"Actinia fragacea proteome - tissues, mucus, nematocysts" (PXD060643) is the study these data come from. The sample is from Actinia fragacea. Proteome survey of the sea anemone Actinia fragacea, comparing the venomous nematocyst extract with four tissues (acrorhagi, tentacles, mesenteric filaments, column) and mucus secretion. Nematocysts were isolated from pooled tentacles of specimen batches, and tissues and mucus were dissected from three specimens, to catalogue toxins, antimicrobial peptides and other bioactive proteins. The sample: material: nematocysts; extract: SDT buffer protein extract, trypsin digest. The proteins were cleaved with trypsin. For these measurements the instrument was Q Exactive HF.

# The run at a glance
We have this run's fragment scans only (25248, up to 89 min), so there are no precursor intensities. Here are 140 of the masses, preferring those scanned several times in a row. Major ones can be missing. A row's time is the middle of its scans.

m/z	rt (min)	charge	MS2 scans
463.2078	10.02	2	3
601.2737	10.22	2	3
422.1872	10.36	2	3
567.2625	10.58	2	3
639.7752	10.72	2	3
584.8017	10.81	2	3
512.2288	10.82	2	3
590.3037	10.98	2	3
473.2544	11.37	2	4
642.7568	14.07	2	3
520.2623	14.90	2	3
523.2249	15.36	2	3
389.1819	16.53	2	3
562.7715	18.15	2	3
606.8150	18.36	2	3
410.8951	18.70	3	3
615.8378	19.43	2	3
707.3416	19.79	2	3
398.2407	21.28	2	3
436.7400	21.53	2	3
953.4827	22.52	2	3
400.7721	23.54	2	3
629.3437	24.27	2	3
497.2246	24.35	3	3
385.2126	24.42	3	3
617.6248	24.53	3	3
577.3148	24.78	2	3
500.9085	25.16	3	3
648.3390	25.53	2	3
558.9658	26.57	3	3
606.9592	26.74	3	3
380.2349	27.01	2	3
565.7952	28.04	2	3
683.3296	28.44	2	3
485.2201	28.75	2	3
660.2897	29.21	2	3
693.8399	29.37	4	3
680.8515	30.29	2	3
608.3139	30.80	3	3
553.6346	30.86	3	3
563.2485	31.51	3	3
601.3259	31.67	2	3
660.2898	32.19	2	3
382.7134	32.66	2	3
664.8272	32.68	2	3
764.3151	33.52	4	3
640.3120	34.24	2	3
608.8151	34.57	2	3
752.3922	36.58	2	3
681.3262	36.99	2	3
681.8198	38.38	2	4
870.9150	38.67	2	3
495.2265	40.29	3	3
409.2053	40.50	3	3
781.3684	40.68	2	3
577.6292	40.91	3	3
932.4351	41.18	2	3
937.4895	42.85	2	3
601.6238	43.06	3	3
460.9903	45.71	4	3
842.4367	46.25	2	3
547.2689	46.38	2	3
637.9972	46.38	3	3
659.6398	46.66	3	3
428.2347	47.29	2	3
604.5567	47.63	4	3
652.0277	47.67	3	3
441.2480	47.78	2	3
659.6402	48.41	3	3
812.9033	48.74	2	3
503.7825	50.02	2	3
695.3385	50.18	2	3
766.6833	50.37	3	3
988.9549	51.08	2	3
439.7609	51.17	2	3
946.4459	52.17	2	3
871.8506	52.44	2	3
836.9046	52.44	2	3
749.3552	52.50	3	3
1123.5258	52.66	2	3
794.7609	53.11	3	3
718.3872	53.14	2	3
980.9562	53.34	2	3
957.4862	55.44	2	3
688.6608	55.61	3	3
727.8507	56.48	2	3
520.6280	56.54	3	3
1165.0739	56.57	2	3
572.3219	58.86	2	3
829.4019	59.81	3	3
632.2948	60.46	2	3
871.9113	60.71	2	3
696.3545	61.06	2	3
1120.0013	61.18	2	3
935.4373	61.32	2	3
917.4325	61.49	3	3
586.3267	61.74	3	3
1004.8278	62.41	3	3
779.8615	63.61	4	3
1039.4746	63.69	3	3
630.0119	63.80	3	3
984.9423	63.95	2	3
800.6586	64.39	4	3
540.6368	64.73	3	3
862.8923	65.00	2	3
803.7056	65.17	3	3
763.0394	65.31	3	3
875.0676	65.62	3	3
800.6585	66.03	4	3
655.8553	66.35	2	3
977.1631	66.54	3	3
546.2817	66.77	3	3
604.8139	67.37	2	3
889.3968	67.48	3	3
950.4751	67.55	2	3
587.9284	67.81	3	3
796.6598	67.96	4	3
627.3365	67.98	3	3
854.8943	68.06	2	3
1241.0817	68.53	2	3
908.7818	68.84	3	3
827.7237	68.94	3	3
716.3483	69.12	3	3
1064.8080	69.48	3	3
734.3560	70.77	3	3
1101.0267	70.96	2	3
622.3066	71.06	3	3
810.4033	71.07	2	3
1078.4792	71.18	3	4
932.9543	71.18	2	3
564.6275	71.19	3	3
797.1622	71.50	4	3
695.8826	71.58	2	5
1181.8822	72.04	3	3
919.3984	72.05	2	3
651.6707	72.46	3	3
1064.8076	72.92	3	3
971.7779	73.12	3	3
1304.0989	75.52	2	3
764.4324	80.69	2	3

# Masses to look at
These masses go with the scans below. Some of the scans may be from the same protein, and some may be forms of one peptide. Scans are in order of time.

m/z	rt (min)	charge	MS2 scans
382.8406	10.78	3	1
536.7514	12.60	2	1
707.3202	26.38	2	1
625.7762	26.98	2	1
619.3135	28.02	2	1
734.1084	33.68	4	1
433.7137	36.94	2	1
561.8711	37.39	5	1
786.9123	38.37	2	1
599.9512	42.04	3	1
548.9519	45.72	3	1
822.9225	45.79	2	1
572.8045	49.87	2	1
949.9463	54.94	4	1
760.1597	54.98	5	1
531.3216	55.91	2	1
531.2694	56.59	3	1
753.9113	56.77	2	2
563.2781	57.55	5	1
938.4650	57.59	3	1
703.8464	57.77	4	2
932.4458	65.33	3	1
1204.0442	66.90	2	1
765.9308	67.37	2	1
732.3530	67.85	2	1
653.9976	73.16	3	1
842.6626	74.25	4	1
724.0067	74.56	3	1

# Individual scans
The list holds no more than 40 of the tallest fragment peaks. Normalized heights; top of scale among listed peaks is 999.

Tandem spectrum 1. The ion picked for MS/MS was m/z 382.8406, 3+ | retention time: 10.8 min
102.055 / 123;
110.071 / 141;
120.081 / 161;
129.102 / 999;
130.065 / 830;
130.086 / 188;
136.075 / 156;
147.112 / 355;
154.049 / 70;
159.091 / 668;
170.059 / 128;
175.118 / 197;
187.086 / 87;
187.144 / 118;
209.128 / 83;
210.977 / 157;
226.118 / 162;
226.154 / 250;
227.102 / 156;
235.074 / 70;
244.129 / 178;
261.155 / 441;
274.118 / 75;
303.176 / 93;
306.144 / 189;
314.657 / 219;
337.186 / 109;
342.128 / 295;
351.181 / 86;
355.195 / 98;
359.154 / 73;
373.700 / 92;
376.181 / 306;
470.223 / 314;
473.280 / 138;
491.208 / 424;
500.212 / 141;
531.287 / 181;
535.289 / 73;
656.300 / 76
Fragment matches: y1 +K at 147.112 | y2 +N at 261.155 | y3 +D at 376.181 | y4 +D at 491.208 | b2 +KP at 226.154 | b3 +E at 355.195 | b4 +D at 470.223 | b5 +W at 656.300 | y1-H2O at 129.102 | y1-NH3 at 130.086 | y2-NH3 at 244.129 | y3-NH3 at 359.154 | b2-NH3 at 209.128 | b3-H2O at 337.186 | b4-NH3++ at 227.102 | internal PED at 342.128 | imm(E) at 102.055 | imm(W) at 159.091
Plausible peptides:
#1 KPEDWDDNK [0.99]

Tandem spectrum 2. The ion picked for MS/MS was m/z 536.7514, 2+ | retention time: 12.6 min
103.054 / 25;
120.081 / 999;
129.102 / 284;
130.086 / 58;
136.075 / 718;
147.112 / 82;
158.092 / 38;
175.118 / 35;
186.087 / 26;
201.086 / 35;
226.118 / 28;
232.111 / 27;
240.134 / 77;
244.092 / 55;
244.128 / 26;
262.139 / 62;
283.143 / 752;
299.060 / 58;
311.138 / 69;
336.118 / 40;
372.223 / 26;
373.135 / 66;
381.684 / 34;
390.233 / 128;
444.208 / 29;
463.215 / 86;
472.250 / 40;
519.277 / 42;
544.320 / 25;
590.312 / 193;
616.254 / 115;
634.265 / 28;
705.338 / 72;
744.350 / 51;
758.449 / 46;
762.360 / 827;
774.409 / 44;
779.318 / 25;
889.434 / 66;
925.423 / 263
Fragment matches: y1 +K at 147.112 | y2 +D at 262.139 | y3 +K at 390.233 | y4 +E at 519.277 | y5 +A at 590.312 | y6 +D at 705.338 | y7 +G at 762.360 | y7++ at 381.684 | y8 +Y at 925.423 | y8++ at 463.215 | b2 +FY at 311.138 | y1-H2O at 129.102 | y1-NH3 at 130.086 | y2-H2O at 244.128 | y3-H2O at 372.223 | y7-H2O at 744.350 | a2 at 283.143 | internal AE at 201.086 | internal GDA at 244.092 | internal YGD at 336.118 | internal GDAE at 373.135 | internal DAEK at 444.208 | imm(F) at 120.081 | imm(Y) at 136.075
Plausible peptides:
#1 FYGDAEKDK [0.99]

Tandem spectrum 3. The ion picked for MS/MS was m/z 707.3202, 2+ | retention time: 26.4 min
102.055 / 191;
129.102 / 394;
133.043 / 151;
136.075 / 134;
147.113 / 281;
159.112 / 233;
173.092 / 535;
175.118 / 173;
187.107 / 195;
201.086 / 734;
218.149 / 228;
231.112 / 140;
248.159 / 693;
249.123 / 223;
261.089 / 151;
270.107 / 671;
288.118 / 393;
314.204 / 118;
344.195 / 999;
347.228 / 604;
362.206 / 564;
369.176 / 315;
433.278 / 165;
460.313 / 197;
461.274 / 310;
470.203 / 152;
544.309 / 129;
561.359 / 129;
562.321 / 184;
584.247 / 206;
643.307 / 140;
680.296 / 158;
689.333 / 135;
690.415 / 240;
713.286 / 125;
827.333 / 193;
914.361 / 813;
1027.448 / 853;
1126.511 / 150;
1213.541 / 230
Fragment matches: y1 +K at 147.113 | y3 +C[Carbamidomethyl]Y at 470.203 | y4 +N at 584.247 | y5 +E at 713.286 | y6 +N at 827.333 | y7 +S at 914.361 | y8 +L at 1027.448 | y9 +V at 1126.511 | y10 +S at 1213.541 | b2 +AE at 201.086 | b3 +S at 288.118 | y1-H2O at 129.102 | b3-H2O at 270.107 | b4-H2O at 369.176 | a2 at 173.092 | internal SV-CO at 159.112 | internal SV at 187.107 | imm(E) at 102.055 | imm(C(cam)) at 133.043 | imm(Y) at 136.075
Plausible peptides:
#1 AESVLSNENC[Carbamidomethyl]YK [0.99]

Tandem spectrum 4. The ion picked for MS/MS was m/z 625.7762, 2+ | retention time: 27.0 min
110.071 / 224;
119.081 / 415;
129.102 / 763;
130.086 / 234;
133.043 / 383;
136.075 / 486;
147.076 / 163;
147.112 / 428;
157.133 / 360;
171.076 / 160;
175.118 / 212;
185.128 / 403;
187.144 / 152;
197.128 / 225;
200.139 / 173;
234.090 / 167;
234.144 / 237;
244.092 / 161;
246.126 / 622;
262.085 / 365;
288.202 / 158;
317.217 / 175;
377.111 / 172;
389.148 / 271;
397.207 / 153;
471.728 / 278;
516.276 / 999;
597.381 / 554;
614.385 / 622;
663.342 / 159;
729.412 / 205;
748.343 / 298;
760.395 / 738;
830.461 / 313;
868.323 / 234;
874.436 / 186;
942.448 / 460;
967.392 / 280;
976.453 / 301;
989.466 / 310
Fragment matches: y1 +K at 147.112 | y6 at 516.276 | y7 +F at 663.342 | y8 +P at 760.395 | y9 +N at 874.436 | y10 +D at 989.466 | b2 +TC[Carbamidomethyl] at 262.085 | b3 +D at 377.111 | y1-H2O at 129.102 | y1-NH3 at 130.086 | a2 at 234.090 | imm(C(cam)) at 133.043
Plausible peptides:
#1 TC[Carbamidomethyl]DNPFPSAGGK [0.99]

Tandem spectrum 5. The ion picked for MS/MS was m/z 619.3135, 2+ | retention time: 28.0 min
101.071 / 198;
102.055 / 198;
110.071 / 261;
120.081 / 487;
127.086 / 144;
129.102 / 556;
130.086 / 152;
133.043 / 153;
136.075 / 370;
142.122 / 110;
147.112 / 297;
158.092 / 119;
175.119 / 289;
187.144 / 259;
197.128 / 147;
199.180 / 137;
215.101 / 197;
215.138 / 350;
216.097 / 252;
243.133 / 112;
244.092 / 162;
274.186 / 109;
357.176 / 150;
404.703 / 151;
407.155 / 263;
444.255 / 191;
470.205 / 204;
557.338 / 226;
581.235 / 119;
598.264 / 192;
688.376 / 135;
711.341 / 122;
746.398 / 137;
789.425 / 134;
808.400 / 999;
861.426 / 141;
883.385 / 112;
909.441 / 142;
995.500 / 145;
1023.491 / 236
Fragment matches: y1 +K at 147.112 | y3 +C[Carbamidomethyl]Y at 470.205 | y4 +Q at 598.264 | y5 +I at 711.341 | y6 +P at 808.400 | y6++ at 404.703 | y7 +T at 909.441 | y8 +N at 1023.491 | b2 +LT at 215.138 | y1-H2O at 129.102 | y1-NH3 at 130.086 | y4-NH3 at 581.235 | b2-H2O at 197.128 | a2 at 187.144 | internal TN at 216.097 | imm(Q) at 101.071 | imm(C(cam)) at 133.043 | imm(Y) at 136.075
Plausible peptides:
#1 LTNTPIQC[Carbamidomethyl]YK [0.99]

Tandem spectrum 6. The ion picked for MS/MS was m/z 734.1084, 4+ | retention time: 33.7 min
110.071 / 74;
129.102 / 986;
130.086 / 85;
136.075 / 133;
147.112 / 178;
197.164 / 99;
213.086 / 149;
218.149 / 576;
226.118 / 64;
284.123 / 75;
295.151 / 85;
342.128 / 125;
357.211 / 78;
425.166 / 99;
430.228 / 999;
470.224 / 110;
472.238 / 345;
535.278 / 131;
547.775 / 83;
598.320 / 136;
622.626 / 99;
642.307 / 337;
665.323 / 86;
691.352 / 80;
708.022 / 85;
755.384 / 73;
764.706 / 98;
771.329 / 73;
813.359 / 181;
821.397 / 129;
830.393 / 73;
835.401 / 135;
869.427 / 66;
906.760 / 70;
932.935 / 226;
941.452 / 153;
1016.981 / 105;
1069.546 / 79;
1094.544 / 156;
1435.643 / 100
Fragment matches: y1 +K at 147.112 | y2 +A at 218.149 | y4 +PD at 430.228 | y6 +PD at 642.307 | y7 +I at 755.384 | y8 +N at 869.427 | y10 +PQ at 1094.544 | y10++ at 547.775 | y16++ at 932.935 | y21+++ at 821.397 | b3 +KID at 357.211 | b4 +D at 472.238 | b7 +PED at 813.359 | b8 +K at 941.452 | b9 +K at 1069.546 | b9++ at 535.278 | b19+++ at 764.706 | b21+++ +PD at 835.401 | y1-H2O at 129.102 | y1-NH3 at 130.086 | internal DP at 213.086 | internal PQ at 226.118 | internal PDA at 284.123 | internal DPE at 342.128 | internal PDPD at 425.166 | internal PEDK at 470.224 | internal PEDKK at 598.320 | internal PQNIPD at 665.323 | internal PEDWDK at 771.329
Plausible peptides:
#1 KIDDPEDKKPEDWDKPQNIPDPDAK [0.99]

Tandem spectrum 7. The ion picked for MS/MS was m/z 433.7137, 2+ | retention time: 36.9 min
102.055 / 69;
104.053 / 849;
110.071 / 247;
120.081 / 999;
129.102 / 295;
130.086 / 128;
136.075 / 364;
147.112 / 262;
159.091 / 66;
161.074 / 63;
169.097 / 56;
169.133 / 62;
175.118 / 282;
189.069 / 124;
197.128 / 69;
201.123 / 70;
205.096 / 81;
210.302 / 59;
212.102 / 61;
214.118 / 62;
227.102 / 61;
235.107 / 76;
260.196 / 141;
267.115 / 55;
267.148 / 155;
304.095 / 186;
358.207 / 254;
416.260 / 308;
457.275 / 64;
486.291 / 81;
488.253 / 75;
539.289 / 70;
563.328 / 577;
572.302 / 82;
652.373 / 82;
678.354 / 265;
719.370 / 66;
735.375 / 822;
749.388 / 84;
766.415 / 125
Fragment matches: y1 +R at 175.118 | y4 +GLA at 416.260 | y5 +F at 563.328 | y6 +D at 678.354 | y7 +G at 735.375 | b2 +MG at 189.069 | b3 +D at 304.095 | a2 at 161.074 | internal FG at 205.096 | imm(M) at 104.053 | imm(F) at 120.081
Plausible peptides:
#1 MGDFGLAR [0.99]

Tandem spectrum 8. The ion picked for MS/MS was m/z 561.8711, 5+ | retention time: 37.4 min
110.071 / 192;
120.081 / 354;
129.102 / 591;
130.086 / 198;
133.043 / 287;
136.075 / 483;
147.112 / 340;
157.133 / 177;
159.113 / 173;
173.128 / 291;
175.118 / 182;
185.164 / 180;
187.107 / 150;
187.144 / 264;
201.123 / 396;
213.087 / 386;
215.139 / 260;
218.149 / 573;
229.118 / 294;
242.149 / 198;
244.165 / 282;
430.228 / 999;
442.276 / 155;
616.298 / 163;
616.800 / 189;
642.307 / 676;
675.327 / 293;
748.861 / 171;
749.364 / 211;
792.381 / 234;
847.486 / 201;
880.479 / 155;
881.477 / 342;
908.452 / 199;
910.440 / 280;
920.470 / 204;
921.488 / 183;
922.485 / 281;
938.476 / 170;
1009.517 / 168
Against scan 6, the neutral mass is about 128.09 Da lighter. Recurring here: that scan's y1, y2, y4 and y6.
Fragment matches: y1 +K at 147.112 | y2 +A at 218.149 | y4 +PD at 430.228 | y6 +PD at 642.307 | b2 +ID at 229.118 | y1-H2O at 129.102 | y1-NH3 at 130.086 | a2 at 201.123
Plausible peptides:
#1 IDDPEDKKPEDWDKPQNIPDPDAK [0.60]

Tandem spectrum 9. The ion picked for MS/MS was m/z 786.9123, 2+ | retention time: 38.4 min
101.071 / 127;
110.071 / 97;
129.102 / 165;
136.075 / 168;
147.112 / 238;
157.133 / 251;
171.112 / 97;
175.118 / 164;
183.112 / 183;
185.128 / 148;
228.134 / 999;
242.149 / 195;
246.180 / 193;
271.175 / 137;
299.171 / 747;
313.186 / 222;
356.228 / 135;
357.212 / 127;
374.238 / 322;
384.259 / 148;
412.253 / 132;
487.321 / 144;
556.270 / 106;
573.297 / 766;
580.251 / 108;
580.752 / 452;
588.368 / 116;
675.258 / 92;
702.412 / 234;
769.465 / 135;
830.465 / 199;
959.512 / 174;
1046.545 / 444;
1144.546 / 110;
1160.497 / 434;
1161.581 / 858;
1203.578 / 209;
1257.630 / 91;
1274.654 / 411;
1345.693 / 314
Fragment matches: y1 +K at 147.112 | y2 +V at 246.180 | y3 +Q at 374.238 | y4 +I at 487.321 | y5 +T at 588.368 | y6 +N at 702.412 | y7 +Q at 830.465 | y8 +E at 959.512 | y9 +S at 1046.545 | y10 +D at 1161.581 | y11 +L at 1274.654 | y12 +A at 1345.693 | b3 +GAV at 228.134 | b4 +A at 299.171 | b5 +L at 412.253 | y1-H2O at 129.102 | y3-H2O at 356.228 | y3-NH3 at 357.212 | y10-NH3 at 1144.546 | y11-NH3 at 1257.630 | a2 at 101.071 | a4 at 271.175 | a5 at 384.259 | internal AL-CO at 157.133 | internal AV at 171.112 | internal AL at 185.128 | internal IQ at 242.149
Plausible peptides:
#1 GAVALDSEQNTIQVK [0.99]

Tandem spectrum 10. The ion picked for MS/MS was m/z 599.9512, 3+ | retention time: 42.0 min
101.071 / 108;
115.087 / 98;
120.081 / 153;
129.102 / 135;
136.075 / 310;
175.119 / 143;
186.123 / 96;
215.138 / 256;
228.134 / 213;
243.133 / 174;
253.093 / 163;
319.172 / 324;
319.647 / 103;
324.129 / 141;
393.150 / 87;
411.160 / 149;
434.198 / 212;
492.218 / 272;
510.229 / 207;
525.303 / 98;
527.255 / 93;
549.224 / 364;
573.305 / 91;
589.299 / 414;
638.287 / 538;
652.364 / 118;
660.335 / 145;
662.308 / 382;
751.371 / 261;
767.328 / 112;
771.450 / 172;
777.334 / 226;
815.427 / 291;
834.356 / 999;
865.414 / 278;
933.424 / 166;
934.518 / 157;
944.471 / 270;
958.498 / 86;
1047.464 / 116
Fragment matches: y1 +R at 175.119 | y3 +SG at 319.172 | y4 +D at 434.198 | y5 +D at 549.224 | y6 +I at 662.308 | y7 +D at 777.334 | y8 +G at 834.356 | y9 +V at 933.424 | y10 +N at 1047.464 | b2 +DH at 253.093 | b3 +A at 324.129 | b4 +S at 411.160 | b5 +V at 510.229 | b6 +Q at 638.287 | b6++ at 319.647 | b7 +L at 751.371 | b8 +N at 865.414 | b4-H2O at 393.150 | b5-H2O at 492.218 | internal VQ at 228.134 | imm(Q) at 101.071
Plausible peptides:
#1 DHASVQLNVGDIDDSGR [0.99]

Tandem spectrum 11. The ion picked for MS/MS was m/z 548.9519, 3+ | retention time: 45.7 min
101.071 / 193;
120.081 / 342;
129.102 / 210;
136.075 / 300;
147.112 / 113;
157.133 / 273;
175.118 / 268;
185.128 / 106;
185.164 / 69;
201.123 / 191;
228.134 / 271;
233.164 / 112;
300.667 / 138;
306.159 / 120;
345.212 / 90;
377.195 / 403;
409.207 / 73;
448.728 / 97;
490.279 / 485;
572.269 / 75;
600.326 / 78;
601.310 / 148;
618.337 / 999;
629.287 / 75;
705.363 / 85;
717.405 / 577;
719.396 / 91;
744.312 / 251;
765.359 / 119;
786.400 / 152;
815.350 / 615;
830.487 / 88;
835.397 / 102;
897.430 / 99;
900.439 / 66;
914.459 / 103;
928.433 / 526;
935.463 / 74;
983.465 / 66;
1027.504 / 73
Fragment matches: y1 +R at 175.118 | y2 +M at 306.159 | y3 +A at 377.195 | y4 +I at 490.279 | y5 +Q at 618.337 | y6 +V at 717.405 | y7 +L at 830.487 | b6 at 629.287 | b7 +D at 744.312 | b8 +A at 815.350 | b9 +L at 928.433 | b10 +V at 1027.504 | y5-NH3 at 601.310 | b2-H2O++ at 120.081 | a9 at 900.439 | internal AL-CO at 157.133 | internal AL at 185.128 | internal VQ at 228.134 | imm(Q) at 101.071
Plausible peptides:
#1 KQGEADDALVQIAMR [0.99]

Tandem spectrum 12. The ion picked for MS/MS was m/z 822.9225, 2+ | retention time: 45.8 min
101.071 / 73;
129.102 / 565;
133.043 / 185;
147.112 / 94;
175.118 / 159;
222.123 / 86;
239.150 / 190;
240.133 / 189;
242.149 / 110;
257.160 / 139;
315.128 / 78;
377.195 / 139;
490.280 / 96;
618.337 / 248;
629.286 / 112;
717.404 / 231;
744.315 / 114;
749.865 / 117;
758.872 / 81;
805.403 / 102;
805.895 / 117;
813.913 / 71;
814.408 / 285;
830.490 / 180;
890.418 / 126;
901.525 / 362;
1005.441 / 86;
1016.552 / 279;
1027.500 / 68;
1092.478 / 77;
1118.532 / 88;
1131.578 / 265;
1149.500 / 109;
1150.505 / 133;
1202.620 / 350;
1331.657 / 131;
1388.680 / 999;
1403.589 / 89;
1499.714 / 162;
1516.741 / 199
The same neutral mass as scan 11, in a different charge state and at about the same time. Shared peaks include scan 11's b7, b10, y1, y3, y4, y5, y6 and y7.
Fragment matches: y1 +R at 175.118 | y3 +AM at 377.195 | y4 +I at 490.280 | y5 +Q at 618.337 | y6 +V at 717.404 | y7 +L at 830.490 | y8 +A at 901.525 | y9 +D at 1016.552 | y10 +D at 1131.578 | y11 +A at 1202.620 | y12 +E at 1331.657 | y13 +G at 1388.680 | y14 +Q at 1516.741 | y14++ at 758.872 | b2 +KQ at 257.160 | b6 at 629.286 | b7 +D at 744.315 | b10 +ALV at 1027.500 | y14-NH3 at 1499.714 | y14-H2O++ at 749.865 | b2-H2O at 239.150 | b2-NH3 at 240.133 | precursor-H2O++ at 813.913 | precursor-NH3++ at 814.408 | internal QI at 242.149 | internal QGE at 315.128 | imm(Q) at 101.071
Plausible peptides:
#1 KQGEADDALVQIAMR [0.99]

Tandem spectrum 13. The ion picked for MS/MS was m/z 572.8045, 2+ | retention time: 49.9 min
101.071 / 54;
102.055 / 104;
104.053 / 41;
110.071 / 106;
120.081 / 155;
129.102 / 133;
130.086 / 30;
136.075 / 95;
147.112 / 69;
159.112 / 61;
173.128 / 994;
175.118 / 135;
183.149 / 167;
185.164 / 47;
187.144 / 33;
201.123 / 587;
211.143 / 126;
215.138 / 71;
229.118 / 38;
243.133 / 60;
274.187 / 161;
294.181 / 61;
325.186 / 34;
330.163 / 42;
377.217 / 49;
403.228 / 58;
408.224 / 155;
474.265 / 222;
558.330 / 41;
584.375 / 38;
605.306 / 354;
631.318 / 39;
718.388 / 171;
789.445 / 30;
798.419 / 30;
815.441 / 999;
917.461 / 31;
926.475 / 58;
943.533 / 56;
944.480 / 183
Fragment matches: y1 +R at 175.118 | y2 +V at 274.187 | y3 +E at 403.228 | y4 +A at 474.265 | y5 +M at 605.306 | y6 +L at 718.388 | y7 +P at 815.441 | y7++ at 408.224 | y8 +E at 944.480 | b2 +SL at 201.123 | b3 +E at 330.163 | y7-NH3 at 798.419 | y8-H2O at 926.475 | a2 at 173.128 | internal PL-CO at 183.149 | internal PL at 211.143 | internal LE-CO at 215.138 | internal EV at 229.118 | internal LE at 243.133 | imm(E) at 102.055 | imm(M) at 104.053
Plausible peptides:
#1 SLEPLMAEVR [0.99]

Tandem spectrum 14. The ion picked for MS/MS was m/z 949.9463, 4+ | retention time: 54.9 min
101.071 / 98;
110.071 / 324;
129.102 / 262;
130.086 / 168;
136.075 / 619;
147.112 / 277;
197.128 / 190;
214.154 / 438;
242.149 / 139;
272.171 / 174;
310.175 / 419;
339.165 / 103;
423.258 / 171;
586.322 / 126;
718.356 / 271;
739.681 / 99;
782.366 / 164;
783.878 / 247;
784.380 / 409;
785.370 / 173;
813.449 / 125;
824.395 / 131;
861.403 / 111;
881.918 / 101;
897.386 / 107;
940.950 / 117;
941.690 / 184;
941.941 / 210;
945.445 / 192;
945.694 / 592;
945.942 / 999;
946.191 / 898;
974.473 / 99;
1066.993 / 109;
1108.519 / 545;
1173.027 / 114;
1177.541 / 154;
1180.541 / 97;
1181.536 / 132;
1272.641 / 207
Fragment matches: y1 +K at 147.112 | y2 +Y at 310.175 | y3 +L at 423.258 | y4 +Y at 586.322 | y6 +NL at 813.449 | y10 at 1272.641 | y11++ +Y at 718.356 | y13++ +PD at 824.395 | y18++ at 1108.519 | b2 +QI at 242.149 | b20++ at 1181.536 | y1-H2O at 129.102 | y1-NH3 at 130.086 | b3-H2O at 339.165 | b13-H2O++ at 782.366 | b18-NH3++ at 1066.993 | b20-NH3++ at 1173.027 | a1 at 101.071 | a2 at 214.154 | precursor-H2O++++ at 945.445 | precursor-NH3++++ at 945.694 | imm(H) at 110.071 | imm(Y) at 136.075 | precursor-NH3++++ M+1 at 945.942 | precursor-NH3++++ M+2 at 946.191
Plausible peptides:
#1 QIDNPNYKGEWVHPEIDNPDYSEDKNLYLYK [0.90]

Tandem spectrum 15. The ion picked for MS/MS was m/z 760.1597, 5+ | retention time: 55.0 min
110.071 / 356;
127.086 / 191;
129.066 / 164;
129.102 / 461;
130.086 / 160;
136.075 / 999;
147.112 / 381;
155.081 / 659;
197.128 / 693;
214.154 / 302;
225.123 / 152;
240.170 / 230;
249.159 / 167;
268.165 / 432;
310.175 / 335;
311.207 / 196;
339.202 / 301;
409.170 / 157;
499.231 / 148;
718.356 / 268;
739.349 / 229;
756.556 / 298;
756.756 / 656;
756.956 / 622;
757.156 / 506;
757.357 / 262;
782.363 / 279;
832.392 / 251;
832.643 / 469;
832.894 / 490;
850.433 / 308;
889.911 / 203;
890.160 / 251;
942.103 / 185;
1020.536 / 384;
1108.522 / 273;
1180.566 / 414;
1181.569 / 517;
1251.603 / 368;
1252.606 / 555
Same neutral mass as scan 14, in a different charge state and at about the same time. Recurring here: that scan's y1, y2, y11++ and y18++.
Fragment matches: y1 +K at 147.112 | y2 +Y at 310.175 | y11++ at 718.356 | y18++ at 1108.522 | y18+++ at 739.349 | y23+++ at 942.103 | y1-H2O at 129.102 | y1-NH3 at 130.086 | b2-NH3 at 225.123 | b13-H2O++ at 782.363 | a2 at 214.154 | precursor-H2O^5 at 756.556 | precursor-NH3^5 at 756.756 | imm(H) at 110.071 | imm(Y) at 136.075 | precursor-NH3^5 M+1 at 756.956 | precursor-NH3^5 M+2 at 757.156 | precursor-NH3^5 M+3 at 757.357
Plausible peptides:
#1 QIDNPNYKGEWVHPEIDNPDYSEDKNLYLYK [0.60]
Looks chimeric with: GPIAC[Carbamidomethyl]GIMATASLEK (2+), giving b2 at 155.081 | b3 at 268.165 | b4 at 339.202 | b5 at 499.231 | y8 at 850.433 | y10 at 1020.536 | y11 at 1180.566 | y12 at 1251.603

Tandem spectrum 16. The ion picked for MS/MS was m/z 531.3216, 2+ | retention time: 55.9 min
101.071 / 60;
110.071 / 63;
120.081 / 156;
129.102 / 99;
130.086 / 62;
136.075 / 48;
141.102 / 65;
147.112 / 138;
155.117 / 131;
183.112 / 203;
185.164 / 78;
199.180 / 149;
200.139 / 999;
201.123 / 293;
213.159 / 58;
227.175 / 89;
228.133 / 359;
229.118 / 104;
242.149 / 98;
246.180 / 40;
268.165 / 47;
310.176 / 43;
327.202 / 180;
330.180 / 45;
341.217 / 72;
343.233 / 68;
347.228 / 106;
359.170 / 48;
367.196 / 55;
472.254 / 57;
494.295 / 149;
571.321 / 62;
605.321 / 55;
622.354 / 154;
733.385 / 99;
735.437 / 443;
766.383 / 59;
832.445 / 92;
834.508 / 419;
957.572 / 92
Fragment matches: y1 +K at 147.112 | y2 +V at 246.180 | y3 +T at 347.228 | y4 +F at 494.295 | y5 +Q at 622.354 | y6 +I at 735.437 | y7 +V at 834.508 | b2 +NL at 228.133 | b3 +V at 327.202 | y1-H2O at 129.102 | y1-NH3 at 130.086 | y5-NH3 at 605.321 | b3-NH3 at 310.176 | a2 at 200.139 | internal TV-H2O at 183.112 | internal LV-CO at 185.164 | internal TV at 201.123 | internal LV at 213.159 | internal IQ at 242.149 | internal VIQ at 341.217 | imm(Q) at 101.071 | imm(F) at 120.081
Plausible peptides:
#1 NLVIQFTVK [0.99]

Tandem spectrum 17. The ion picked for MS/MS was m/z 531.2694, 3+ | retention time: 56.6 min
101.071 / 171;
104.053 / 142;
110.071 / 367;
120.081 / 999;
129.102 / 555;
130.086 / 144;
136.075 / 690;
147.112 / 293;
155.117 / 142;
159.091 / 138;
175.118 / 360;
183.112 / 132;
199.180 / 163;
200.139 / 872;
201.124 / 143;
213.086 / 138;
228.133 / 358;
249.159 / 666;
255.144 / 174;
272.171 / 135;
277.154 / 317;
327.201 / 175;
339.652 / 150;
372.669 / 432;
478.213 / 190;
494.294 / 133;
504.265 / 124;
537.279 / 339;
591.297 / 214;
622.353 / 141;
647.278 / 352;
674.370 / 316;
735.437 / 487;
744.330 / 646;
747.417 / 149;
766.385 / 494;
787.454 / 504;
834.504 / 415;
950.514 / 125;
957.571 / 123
Fragment matches: y1 +R at 175.118 | y2 +P at 272.171 | y5 +DEM at 647.278 | y6 +P at 744.330 | y6++ at 372.669 | b4 at 537.279 | b6 +PL at 747.417 | y2-NH3 at 255.144 | imm(M) at 104.053 | imm(F) at 120.081
Plausible peptides:
#1 KFNFPLTPDEMPR [0.99]

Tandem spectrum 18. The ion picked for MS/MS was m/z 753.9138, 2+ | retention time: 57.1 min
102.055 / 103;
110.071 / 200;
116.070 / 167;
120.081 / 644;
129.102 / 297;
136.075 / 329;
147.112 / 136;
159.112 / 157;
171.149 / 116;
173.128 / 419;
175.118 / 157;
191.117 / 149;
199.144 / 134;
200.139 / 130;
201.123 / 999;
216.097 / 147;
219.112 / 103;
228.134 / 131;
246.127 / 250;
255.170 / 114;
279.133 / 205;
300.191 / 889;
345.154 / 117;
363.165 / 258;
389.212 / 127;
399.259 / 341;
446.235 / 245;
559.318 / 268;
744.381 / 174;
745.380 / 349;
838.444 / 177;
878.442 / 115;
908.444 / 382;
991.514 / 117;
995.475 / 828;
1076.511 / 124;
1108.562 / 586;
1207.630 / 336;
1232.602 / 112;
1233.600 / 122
Fragment matches: y1 +K at 147.112 | y3 +NQ at 389.212 | y4 +G at 446.235 | y5 +L at 559.318 | y7 +GE at 745.380 | y8 +Y at 908.444 | y9 +S at 995.475 | y10 +L at 1108.562 | y11 +V at 1207.630 | b2 +SL at 201.123 | b3 +V at 300.191 | b4 +V at 399.259 | y1-H2O at 129.102 | a2 at 173.128 | internal VV-CO at 171.149 | internal VV at 199.144 | imm(E) at 102.055 | imm(Y) at 136.075
Plausible peptides:
#1 SLVVLSYGELGNQK [0.99]

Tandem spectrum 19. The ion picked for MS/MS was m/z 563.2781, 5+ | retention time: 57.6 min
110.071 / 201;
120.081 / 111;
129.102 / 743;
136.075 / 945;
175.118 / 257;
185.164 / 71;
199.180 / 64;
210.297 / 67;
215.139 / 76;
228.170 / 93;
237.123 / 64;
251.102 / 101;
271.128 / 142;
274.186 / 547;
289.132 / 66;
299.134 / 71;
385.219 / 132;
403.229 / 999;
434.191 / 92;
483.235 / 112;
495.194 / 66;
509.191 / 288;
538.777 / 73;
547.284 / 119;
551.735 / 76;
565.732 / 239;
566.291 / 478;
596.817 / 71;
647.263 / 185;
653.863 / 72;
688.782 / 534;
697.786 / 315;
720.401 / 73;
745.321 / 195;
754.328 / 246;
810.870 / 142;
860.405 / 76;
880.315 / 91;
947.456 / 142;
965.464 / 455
Fragment matches: y1 +R at 175.118 | y2 +V at 274.186 | y3 +E at 403.229 | y4 +Y at 566.291 | y8 at 965.464 | y8++ at 483.235 | y9++ +K at 547.284 | y10++ +V at 596.817 | b2 +C[Carbamidomethyl]K at 289.132 | b7 at 880.315 | b8++ +H at 509.191 | b9++ +L at 565.732 | b10++ +Y at 647.263 | b11++ +T at 697.786 | b12++ +L at 754.328 | b13++ +I at 810.870 | b14++ +V at 860.405 | y3-H2O at 385.219 | y8-H2O at 947.456 | b11-H2O++ at 688.782 | b12-H2O++ at 745.321 | internal TL at 215.139 | internal VK at 228.170 | internal PSN at 299.134 | imm(H) at 110.071 | imm(Y) at 136.075
Plausible peptides:
#1 C[Carbamidomethyl]KDDEMTHLYTLIVKPSNTYEVR [0.98]

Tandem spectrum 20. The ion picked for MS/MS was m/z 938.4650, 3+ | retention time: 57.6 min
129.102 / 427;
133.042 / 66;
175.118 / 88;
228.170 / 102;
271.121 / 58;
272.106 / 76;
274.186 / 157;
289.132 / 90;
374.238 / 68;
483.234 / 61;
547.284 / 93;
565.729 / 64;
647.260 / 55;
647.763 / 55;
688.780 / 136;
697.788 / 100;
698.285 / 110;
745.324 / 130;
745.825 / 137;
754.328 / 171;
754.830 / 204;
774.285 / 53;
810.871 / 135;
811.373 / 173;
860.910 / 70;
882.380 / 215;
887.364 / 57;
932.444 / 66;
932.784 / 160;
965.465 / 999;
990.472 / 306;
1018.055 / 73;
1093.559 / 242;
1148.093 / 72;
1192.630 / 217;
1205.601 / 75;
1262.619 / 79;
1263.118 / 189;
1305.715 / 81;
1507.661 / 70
Fragment matches: y1 +R at 175.118 | y2 +V at 274.186 | y8 at 965.465 | y8++ at 483.234 | y9 +K at 1093.559 | y9++ at 547.284 | y10 +V at 1192.630 | y11 +I at 1305.715 | y21++ at 1262.619 | b2 +C[Carbamidomethyl]K at 289.132 | b9++ at 565.729 | b10++ +Y at 647.260 | b11++ +T at 697.788 | b12 +L at 1507.661 | b12++ at 754.328 | b13++ +I at 810.871 | b2-H2O at 271.121 | b2-NH3 at 272.106 | b11-H2O++ at 688.780 | b12-H2O++ at 745.324 | a1 at 133.042 | precursor-NH3+++ at 932.444 | internal VK at 228.170 | b10++ M+1 at 647.763 | b11++ M+1 at 698.285 | b12-H2O++ M+1 at 745.825 | b12++ M+1 at 754.830 | b13++ M+1 at 811.373 | precursor-NH3+++ M+1 at 932.784 | y21++ M+1 at 1263.118
Plausible peptides:
#1 C[Carbamidomethyl]KDDEMTHLYTLIVKPSNTYEVR via the M+1 peak [0.90]

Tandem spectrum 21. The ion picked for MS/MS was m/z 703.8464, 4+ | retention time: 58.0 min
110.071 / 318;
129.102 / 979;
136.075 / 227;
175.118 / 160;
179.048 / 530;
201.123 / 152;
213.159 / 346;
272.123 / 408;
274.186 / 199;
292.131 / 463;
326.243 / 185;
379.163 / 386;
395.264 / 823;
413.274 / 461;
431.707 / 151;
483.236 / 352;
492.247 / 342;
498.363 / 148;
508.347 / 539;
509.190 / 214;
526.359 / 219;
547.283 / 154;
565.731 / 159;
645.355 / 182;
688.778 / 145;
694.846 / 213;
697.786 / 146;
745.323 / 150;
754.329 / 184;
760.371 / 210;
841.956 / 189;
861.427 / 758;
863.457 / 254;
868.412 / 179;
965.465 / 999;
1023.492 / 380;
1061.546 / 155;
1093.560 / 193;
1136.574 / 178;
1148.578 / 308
Same neutral mass as scan 19, in a different charge state and at about the same time. The peaks in common include scan 19's b9++, b11++, b12++, y1, y2, y8, y8++ and y9++.
Fragment matches: y1 +R at 175.118 | y2 +V at 274.186 | y7 at 868.412 | y8 +P at 965.465 | y8++ at 483.236 | y9 +K at 1093.560 | y9++ at 547.283 | y14++ at 841.956 | b8++ at 509.190 | b9++ +L at 565.731 | b11++ +YT at 697.786 | b12++ +L at 754.329 | b11-H2O++ at 688.778 | b12-H2O++ at 745.323 | internal LIV at 326.243 | imm(H) at 110.071 | imm(Y) at 136.075
Plausible peptides:
#1 C[Carbamidomethyl]KDDEMTHLYTLIVKPSNTYEVR [0.90]
Looks chimeric with: DGVLC[Carbamidomethyl]GQSLM[Oxidation]ALK (2+), giving b3 at 272.123 | y8 at 863.457 | y9 at 1023.492 | y10 at 1136.574

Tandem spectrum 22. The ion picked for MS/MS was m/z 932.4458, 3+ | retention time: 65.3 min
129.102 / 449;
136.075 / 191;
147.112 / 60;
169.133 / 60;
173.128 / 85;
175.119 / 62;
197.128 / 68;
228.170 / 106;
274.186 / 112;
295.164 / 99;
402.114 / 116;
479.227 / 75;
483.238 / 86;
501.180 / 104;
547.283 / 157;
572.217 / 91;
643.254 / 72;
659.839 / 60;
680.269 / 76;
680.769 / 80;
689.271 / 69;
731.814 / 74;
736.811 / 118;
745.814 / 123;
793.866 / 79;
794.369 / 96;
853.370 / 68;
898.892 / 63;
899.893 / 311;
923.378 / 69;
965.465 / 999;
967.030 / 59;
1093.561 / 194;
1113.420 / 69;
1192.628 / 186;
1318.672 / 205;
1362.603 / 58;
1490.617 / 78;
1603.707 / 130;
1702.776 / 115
Fragment matches: y1 +R at 175.119 | y2 +V at 274.186 | y8 at 965.465 | y8++ at 483.238 | y9 +K at 1093.561 | y9++ at 547.283 | y10 +V at 1192.628 | y16++ at 967.030 | b9 at 1113.420 | b11++ +YT at 689.271 | b12 +L at 1490.617 | b12++ at 745.814 | b13 +I at 1603.707 | b14 +V at 1702.776 | b11-H2O++ at 680.269 | b12-H2O++ at 736.811 | internal VK at 228.170 | imm(Y) at 136.075 | b11-H2O++ M+1 at 680.769
Plausible peptides:
#1 C[Pyro-carbamidomethyl]KDDEMTHLYTLIVKPSNTYEVR [0.35]

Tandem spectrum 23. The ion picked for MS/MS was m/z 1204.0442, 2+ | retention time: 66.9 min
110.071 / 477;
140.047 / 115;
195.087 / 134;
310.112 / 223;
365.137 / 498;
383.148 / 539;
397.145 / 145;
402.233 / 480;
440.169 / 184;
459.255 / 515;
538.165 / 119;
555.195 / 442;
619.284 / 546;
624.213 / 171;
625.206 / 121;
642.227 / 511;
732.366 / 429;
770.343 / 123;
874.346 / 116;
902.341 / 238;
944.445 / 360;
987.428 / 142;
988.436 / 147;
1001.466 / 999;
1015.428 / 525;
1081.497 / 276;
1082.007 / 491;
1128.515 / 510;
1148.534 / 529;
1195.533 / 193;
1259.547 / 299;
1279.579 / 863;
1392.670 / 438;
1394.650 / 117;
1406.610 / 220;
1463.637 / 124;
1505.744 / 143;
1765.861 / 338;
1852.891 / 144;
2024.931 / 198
Fragment matches: y4 at 402.233 | y5 +G at 459.255 | y6 +C[Carbamidomethyl] at 619.284 | y7 +I at 732.366 | y9 +PD at 944.445 | y10 +G at 1001.466 | y11 +F at 1148.534 | y12 +M at 1279.579 | y13 +I at 1392.670 | y14 +L at 1505.744 | y16 +PY at 1765.861 | y17 +S at 1852.891 | y19 +GD at 2024.931 | y20++ +H at 1081.497 | b3 +NMH at 383.148 | b4 +G at 440.169 | b5 +D at 555.195 | b6 +S at 642.227 | b8 +PY at 902.341 | b9 +L at 1015.428 | b10 +I at 1128.515 | b11 +M at 1259.547 | b12 +F at 1406.610 | b13 +G at 1463.637 | b3-H2O at 365.137 | b5-NH3 at 538.165 | b6-H2O at 624.213 | b6-NH3 at 625.206 | a8 at 874.346 | a9 at 987.428 | precursor-NH3++ at 1195.533 | internal HG at 195.087 | internal HGD at 310.112 | internal HGDS at 397.145 | imm(H) at 110.071 | a9 M+1 at 988.436 | y20++ M+1 at 1082.007
Plausible peptides:
#1 NMHGDSPYLIMFGPDIC[Carbamidomethyl]GPGTK [0.99]

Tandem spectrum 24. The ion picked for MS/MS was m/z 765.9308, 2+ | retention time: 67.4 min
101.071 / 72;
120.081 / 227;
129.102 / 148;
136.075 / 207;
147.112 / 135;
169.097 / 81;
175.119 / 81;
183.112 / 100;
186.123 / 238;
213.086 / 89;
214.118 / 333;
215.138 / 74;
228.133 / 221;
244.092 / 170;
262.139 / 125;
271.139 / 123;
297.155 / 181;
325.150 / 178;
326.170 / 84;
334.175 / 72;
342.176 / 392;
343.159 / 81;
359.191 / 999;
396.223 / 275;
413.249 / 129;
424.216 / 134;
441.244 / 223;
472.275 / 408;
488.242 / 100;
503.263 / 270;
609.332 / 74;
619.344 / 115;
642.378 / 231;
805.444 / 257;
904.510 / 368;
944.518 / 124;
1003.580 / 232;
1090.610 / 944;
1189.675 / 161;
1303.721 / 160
Fragment matches: y1 +K at 147.112 | y2 +D at 262.139 | y3 +P at 359.191 | y4 +L at 472.275 | y6 +GI at 642.378 | y7 +Y at 805.444 | y8 +V at 904.510 | y9 +V at 1003.580 | y10 +S at 1090.610 | y11 +V at 1189.675 | y12 +N at 1303.721 | b3 +AGV at 228.133 | b4 +N at 342.176 | b5 +V at 441.244 | y1-H2O at 129.102 | b4-NH3 at 325.150 | b5-NH3 at 424.216 | b7-H2O at 609.332 | a2 at 101.071 | a5 at 413.249 | internal VN-CO at 186.123 | internal PD at 213.086 | internal VN at 214.118 | internal GVN at 271.139 | internal LPD at 326.170 | internal YGI at 334.175 | imm(Y) at 136.075
Plausible peptides:
#1 AGVNVSVVYGILPDK [0.99]

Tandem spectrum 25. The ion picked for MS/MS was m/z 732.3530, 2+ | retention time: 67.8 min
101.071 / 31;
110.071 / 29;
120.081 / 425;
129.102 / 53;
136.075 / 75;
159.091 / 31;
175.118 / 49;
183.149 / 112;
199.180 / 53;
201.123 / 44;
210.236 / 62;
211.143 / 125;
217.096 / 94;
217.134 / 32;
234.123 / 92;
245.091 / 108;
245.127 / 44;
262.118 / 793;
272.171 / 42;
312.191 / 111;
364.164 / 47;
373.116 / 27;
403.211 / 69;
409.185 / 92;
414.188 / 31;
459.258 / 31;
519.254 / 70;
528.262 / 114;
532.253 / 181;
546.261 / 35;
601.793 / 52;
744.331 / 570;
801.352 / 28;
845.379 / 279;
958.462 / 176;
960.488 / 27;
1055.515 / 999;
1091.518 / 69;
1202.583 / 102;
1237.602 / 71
Relative to scan 17, this peptide measures about 128.09 Da lighter. Recurring here: scan 17's y1, y2 and y6. Moved by the same mass: that scan's b4 to 409.185 (b3 here).
Fragment matches: y1 +R at 175.118 | y2 +P at 272.171 | y3 +M at 403.211 | y4 +E at 532.253 | y6 +PD at 744.331 | y7 +T at 845.379 | y8 +L at 958.462 | y9 +P at 1055.515 | y9++ at 528.262 | y10 +F at 1202.583 | y10++ at 601.793 | b2 +FN at 262.118 | b3 +F at 409.185 | y7-H2O++ at 414.188 | y9-H2O++ at 519.254 | b2-NH3 at 245.091 | a2 at 234.123 | internal PL-CO at 183.149 | internal PL at 211.143 | internal FP-CO at 217.134 | internal FP at 245.127 | internal PLT at 312.191 | internal FPLT at 459.258 | imm(F) at 120.081
Plausible peptides:
#1 FNFPLTPDEMPR [0.99]

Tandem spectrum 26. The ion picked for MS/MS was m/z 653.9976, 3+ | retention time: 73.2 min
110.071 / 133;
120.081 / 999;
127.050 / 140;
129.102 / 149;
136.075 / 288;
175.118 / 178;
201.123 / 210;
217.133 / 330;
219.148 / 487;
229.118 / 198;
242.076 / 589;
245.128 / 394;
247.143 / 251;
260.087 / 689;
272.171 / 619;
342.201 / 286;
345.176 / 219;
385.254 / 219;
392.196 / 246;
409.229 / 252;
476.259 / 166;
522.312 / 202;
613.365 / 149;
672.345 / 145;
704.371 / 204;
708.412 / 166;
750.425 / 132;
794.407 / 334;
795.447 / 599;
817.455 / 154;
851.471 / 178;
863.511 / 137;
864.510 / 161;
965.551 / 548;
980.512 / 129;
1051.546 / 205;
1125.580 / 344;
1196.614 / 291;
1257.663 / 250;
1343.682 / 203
Fragment matches: y1 +R at 175.118 | y2 +P at 272.171 | y3 +H at 409.229 | y4 +I at 522.312 | y6 +SV at 708.412 | y7 +S at 795.447 | y9 +GI at 965.551 | y10 +C[Carbamidomethyl] at 1125.580 | y11 +A at 1196.614 | y12 +F at 1343.682 | y12++ at 672.345 | y14++ +PF at 794.407 | b3 +GSD at 260.087 | b2-H2O at 127.050 | b3-H2O at 242.076 | internal IS at 201.123 | internal PF-CO at 217.133 | internal DL at 229.118 | internal PF at 245.128 | internal GISS at 345.176 | internal PFF at 392.196 | imm(H) at 110.071 | imm(F) at 120.081
Plausible peptides:
#1 GSDLPFFAC[Carbamidomethyl]GISSVIHPR [0.99]

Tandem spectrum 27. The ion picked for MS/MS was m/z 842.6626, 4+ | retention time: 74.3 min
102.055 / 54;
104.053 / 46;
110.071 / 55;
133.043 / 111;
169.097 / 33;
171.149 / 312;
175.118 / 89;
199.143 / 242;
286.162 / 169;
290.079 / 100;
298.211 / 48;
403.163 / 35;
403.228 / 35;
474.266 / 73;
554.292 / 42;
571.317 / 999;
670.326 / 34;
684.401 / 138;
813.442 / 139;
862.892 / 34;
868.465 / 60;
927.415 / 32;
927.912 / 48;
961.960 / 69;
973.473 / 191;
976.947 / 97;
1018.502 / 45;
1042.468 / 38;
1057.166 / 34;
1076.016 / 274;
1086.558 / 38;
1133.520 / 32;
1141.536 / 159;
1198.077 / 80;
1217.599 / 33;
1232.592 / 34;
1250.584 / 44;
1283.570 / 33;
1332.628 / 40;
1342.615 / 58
Fragment matches: y1 +R at 175.118 | y3 +VE at 403.228 | y4 +A at 474.266 | y5 +P at 571.317 | y5++ at 286.162 | y6 +I at 684.401 | y7 +E at 813.442 | y8 +C[Carbamidomethyl] at 973.473 | y9 +L at 1086.558 | y10 +M at 1217.599 | y11 +D at 1332.628 | y21++ at 1250.584 | y27+++ at 1057.166 | b2 +VV at 199.143 | b3 +V at 298.211 | b8 at 868.465 | b17++ at 961.960 | b18++ +I at 1018.502 | b19++ +D at 1076.016 | b20++ +M at 1141.536 | b21++ +L at 1198.077 | b23++ +C[Carbamidomethyl]E at 1342.615 | y5-NH3 at 554.292 | a2 at 171.149 | internal PA at 169.097 | internal C[Carbamidomethyl]E at 290.079 | internal LC[Carbamidomethyl]E at 403.163 | imm(E) at 102.055 | imm(M) at 104.053 | imm(H) at 110.071 | imm(C(cam)) at 133.043
Plausible peptides:
#1 VVVFQSAHPDIFVC[Carbamidomethyl]HADIDMLC[Carbamidomethyl]EIPAVER [0.99]

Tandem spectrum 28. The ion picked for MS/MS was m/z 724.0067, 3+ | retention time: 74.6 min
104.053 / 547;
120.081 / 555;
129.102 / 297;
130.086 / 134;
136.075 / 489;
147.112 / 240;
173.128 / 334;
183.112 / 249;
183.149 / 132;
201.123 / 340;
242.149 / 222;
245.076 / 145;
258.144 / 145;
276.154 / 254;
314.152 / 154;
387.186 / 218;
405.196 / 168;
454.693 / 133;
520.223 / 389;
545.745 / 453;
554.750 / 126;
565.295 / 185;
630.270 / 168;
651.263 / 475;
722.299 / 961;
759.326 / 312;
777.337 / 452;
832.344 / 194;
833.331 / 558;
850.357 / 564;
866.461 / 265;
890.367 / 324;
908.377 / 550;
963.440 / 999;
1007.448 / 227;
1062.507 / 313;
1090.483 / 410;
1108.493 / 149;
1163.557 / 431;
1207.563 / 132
Fragment matches: y1 +K at 147.112 | y6 at 850.357 | y7 +L at 963.440 | y8 +V at 1062.507 | b8 at 1108.493 | b8++ at 554.750 | b9 +V at 1207.563 | y1-H2O at 129.102 | y1-NH3 at 130.086 | y6-H2O at 832.344 | y6-NH3 at 833.331 | b8-H2O at 1090.483 | b8-H2O++ at 545.745 | imm(F) at 120.081 | imm(Y) at 136.075
Plausible peptides:
#1 DYPYRC[Carbamidomethyl]RPVLYYDFDK [0.70]

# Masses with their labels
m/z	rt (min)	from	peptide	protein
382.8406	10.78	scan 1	KPEDWDDNK	Calreticulin (A0A6P8J0L6)
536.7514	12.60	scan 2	FYGDAEKDK	Calreticulin (A0A6P8J0L6)
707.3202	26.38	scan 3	AESVLSNENC[Carbamidomethyl]YK	Paired amphipathic helix protein Sin3b (A0A6P8GYU3)
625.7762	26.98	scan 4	TC[Carbamidomethyl]DNPFPSAGGK	Uncharacterized protein LOC116293538 isoform X1 (A0A6P8HKE0)
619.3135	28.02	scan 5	LTNTPIQC[Carbamidomethyl]YK	Paired amphipathic helix protein Sin3b (A0A6P8GYU3)
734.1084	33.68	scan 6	KIDDPEDKKPEDWDKPQNIPDPDAK	Calreticulin (A0A6P8J0L6)
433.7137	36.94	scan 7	MGDFGLAR	Serine/threonine-protein kinase 35-like (A0A6P8IQ34)
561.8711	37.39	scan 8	IDDPEDKKPEDWDKPQNIPDPDAK (uncertain)	Calreticulin (A0A6P8J0L6), if the peptide is right
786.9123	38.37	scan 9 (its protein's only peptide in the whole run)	GAVALDSEQNTIQVK	Transcription elongation factor SPT5 (A0A6P8HWX2) (rests on one peptide)
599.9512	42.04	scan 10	DHASVQLNVGDIDDSGR	40S ribosomal protein S21 (A0A6P8HPF4)
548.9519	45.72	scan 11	KQGEADDALVQIAMR	40S ribosomal protein S21 (A0A6P8HPF4)
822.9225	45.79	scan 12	KQGEADDALVQIAMR	40S ribosomal protein S21 (A0A6P8HPF4)
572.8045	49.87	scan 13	SLEPLMAEVR	Uncharacterized protein LOC116287885 (A0A6P8HCN5)
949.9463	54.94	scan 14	QIDNPNYKGEWVHPEIDNPDYSEDKNLYLYK	Calreticulin (A0A6P8J0L6)
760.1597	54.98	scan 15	QIDNPNYKGEWVHPEIDNPDYSEDKNLYLYK (uncertain)	Calreticulin (A0A6P8J0L6), if the peptide is right
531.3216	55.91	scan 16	NLVIQFTVK	Calreticulin (A0A6P8J0L6)
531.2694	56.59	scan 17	KFNFPLTPDEMPR	Uncharacterized protein LOC116287885 (A0A6P8HCN5)
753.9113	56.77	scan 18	SLVVLSYGELGNQK	Uncharacterized protein LOC116293538 isoform X1 (A0A6P8HKE0)
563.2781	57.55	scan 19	C[Carbamidomethyl]KDDEMTHLYTLIVKPSNTYEVR	Calreticulin (A0A6P8J0L6)
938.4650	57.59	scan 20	C[Carbamidomethyl]KDDEMTHLYTLIVKPSNTYEVR via the M+1 peak	Calreticulin (A0A6P8J0L6)
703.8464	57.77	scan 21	C[Carbamidomethyl]KDDEMTHLYTLIVKPSNTYEVR	Calreticulin (A0A6P8J0L6)
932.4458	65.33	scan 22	C[Pyro-carbamidomethyl]KDDEMTHLYTLIVKPSNTYEVR (only a guess)	Calreticulin (A0A6P8J0L6), if the peptide is right
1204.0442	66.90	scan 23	NMHGDSPYLIMFGPDIC[Carbamidomethyl]GPGTK	Calreticulin (A0A6P8J0L6)
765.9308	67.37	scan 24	AGVNVSVVYGILPDK	coproporphyrinogen oxidase (A0A6P8HGW6)
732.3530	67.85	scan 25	FNFPLTPDEMPR	Uncharacterized protein LOC116287885 (A0A6P8HCN5)
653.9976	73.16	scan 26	GSDLPFFAC[Carbamidomethyl]GISSVIHPR	coproporphyrinogen oxidase (A0A6P8HGW6)
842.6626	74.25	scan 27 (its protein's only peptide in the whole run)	VVVFQSAHPDIFVC[Carbamidomethyl]HADIDMLC[Carbamidomethyl]EIPAVER	Uncharacterized protein LOC116295562 (A0A6P8I367) (rests on one peptide)
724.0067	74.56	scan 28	DYPYRC[Carbamidomethyl]RPVLYYDFDK (uncertain)	Uncharacterized protein LOC116293538 isoform X1 (A0A6P8HKE0), if the peptide is right

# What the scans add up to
- Scans 1, 2, 6, 14, 16, 19, 20, 21 and 23: 7 peptides of Calreticulin (LOC116307343, A0A6P8J0L6, Actinia tenebrosa). These scans cover residues 54-62, 89-97, 120-141, 162-184, 214-247 and 278-308 of its 439 residues. Scans 8, 15 and 22 may belong here too.
- Scans 3 and 5: 2 peptides of Paired amphipathic helix protein Sin3b (LOC116286928, A0A6P8GYU3, Actinia tenebrosa). These scans cover residues 991-1002 and 1204-1213 of its 1224 residues.
- Scans 4 and 18: 2 peptides of Uncharacterized protein LOC116293538 isoform X1 (LOC116293538, A0A6P8HKE0, Actinia tenebrosa). These scans cover residues 1094-1105 and 3380-3393 of its 4574 residues. Scan 28 may belong here too.
- Scans 10, 11 and 12: 2 peptides of 40S ribosomal protein S21 (LOC116293629, A0A6P8HPF4, Actinia tenebrosa). These scans cover residues 28-44 and 60-74 of its 84 residues.
- Scans 13, 17 and 25: 3 peptides of Uncharacterized protein LOC116287885 (LOC116287885, A0A6P8HCN5, Actinia tenebrosa). These scans cover residues 39-51 and 253-262 of its 351 residues.
- Scans 24 and 26: 2 peptides of coproporphyrinogen oxidase (LOC116291989, A0A6P8HGW6, Actinia tenebrosa). These scans cover residues 122-136 and 150-167 of its 371 residues.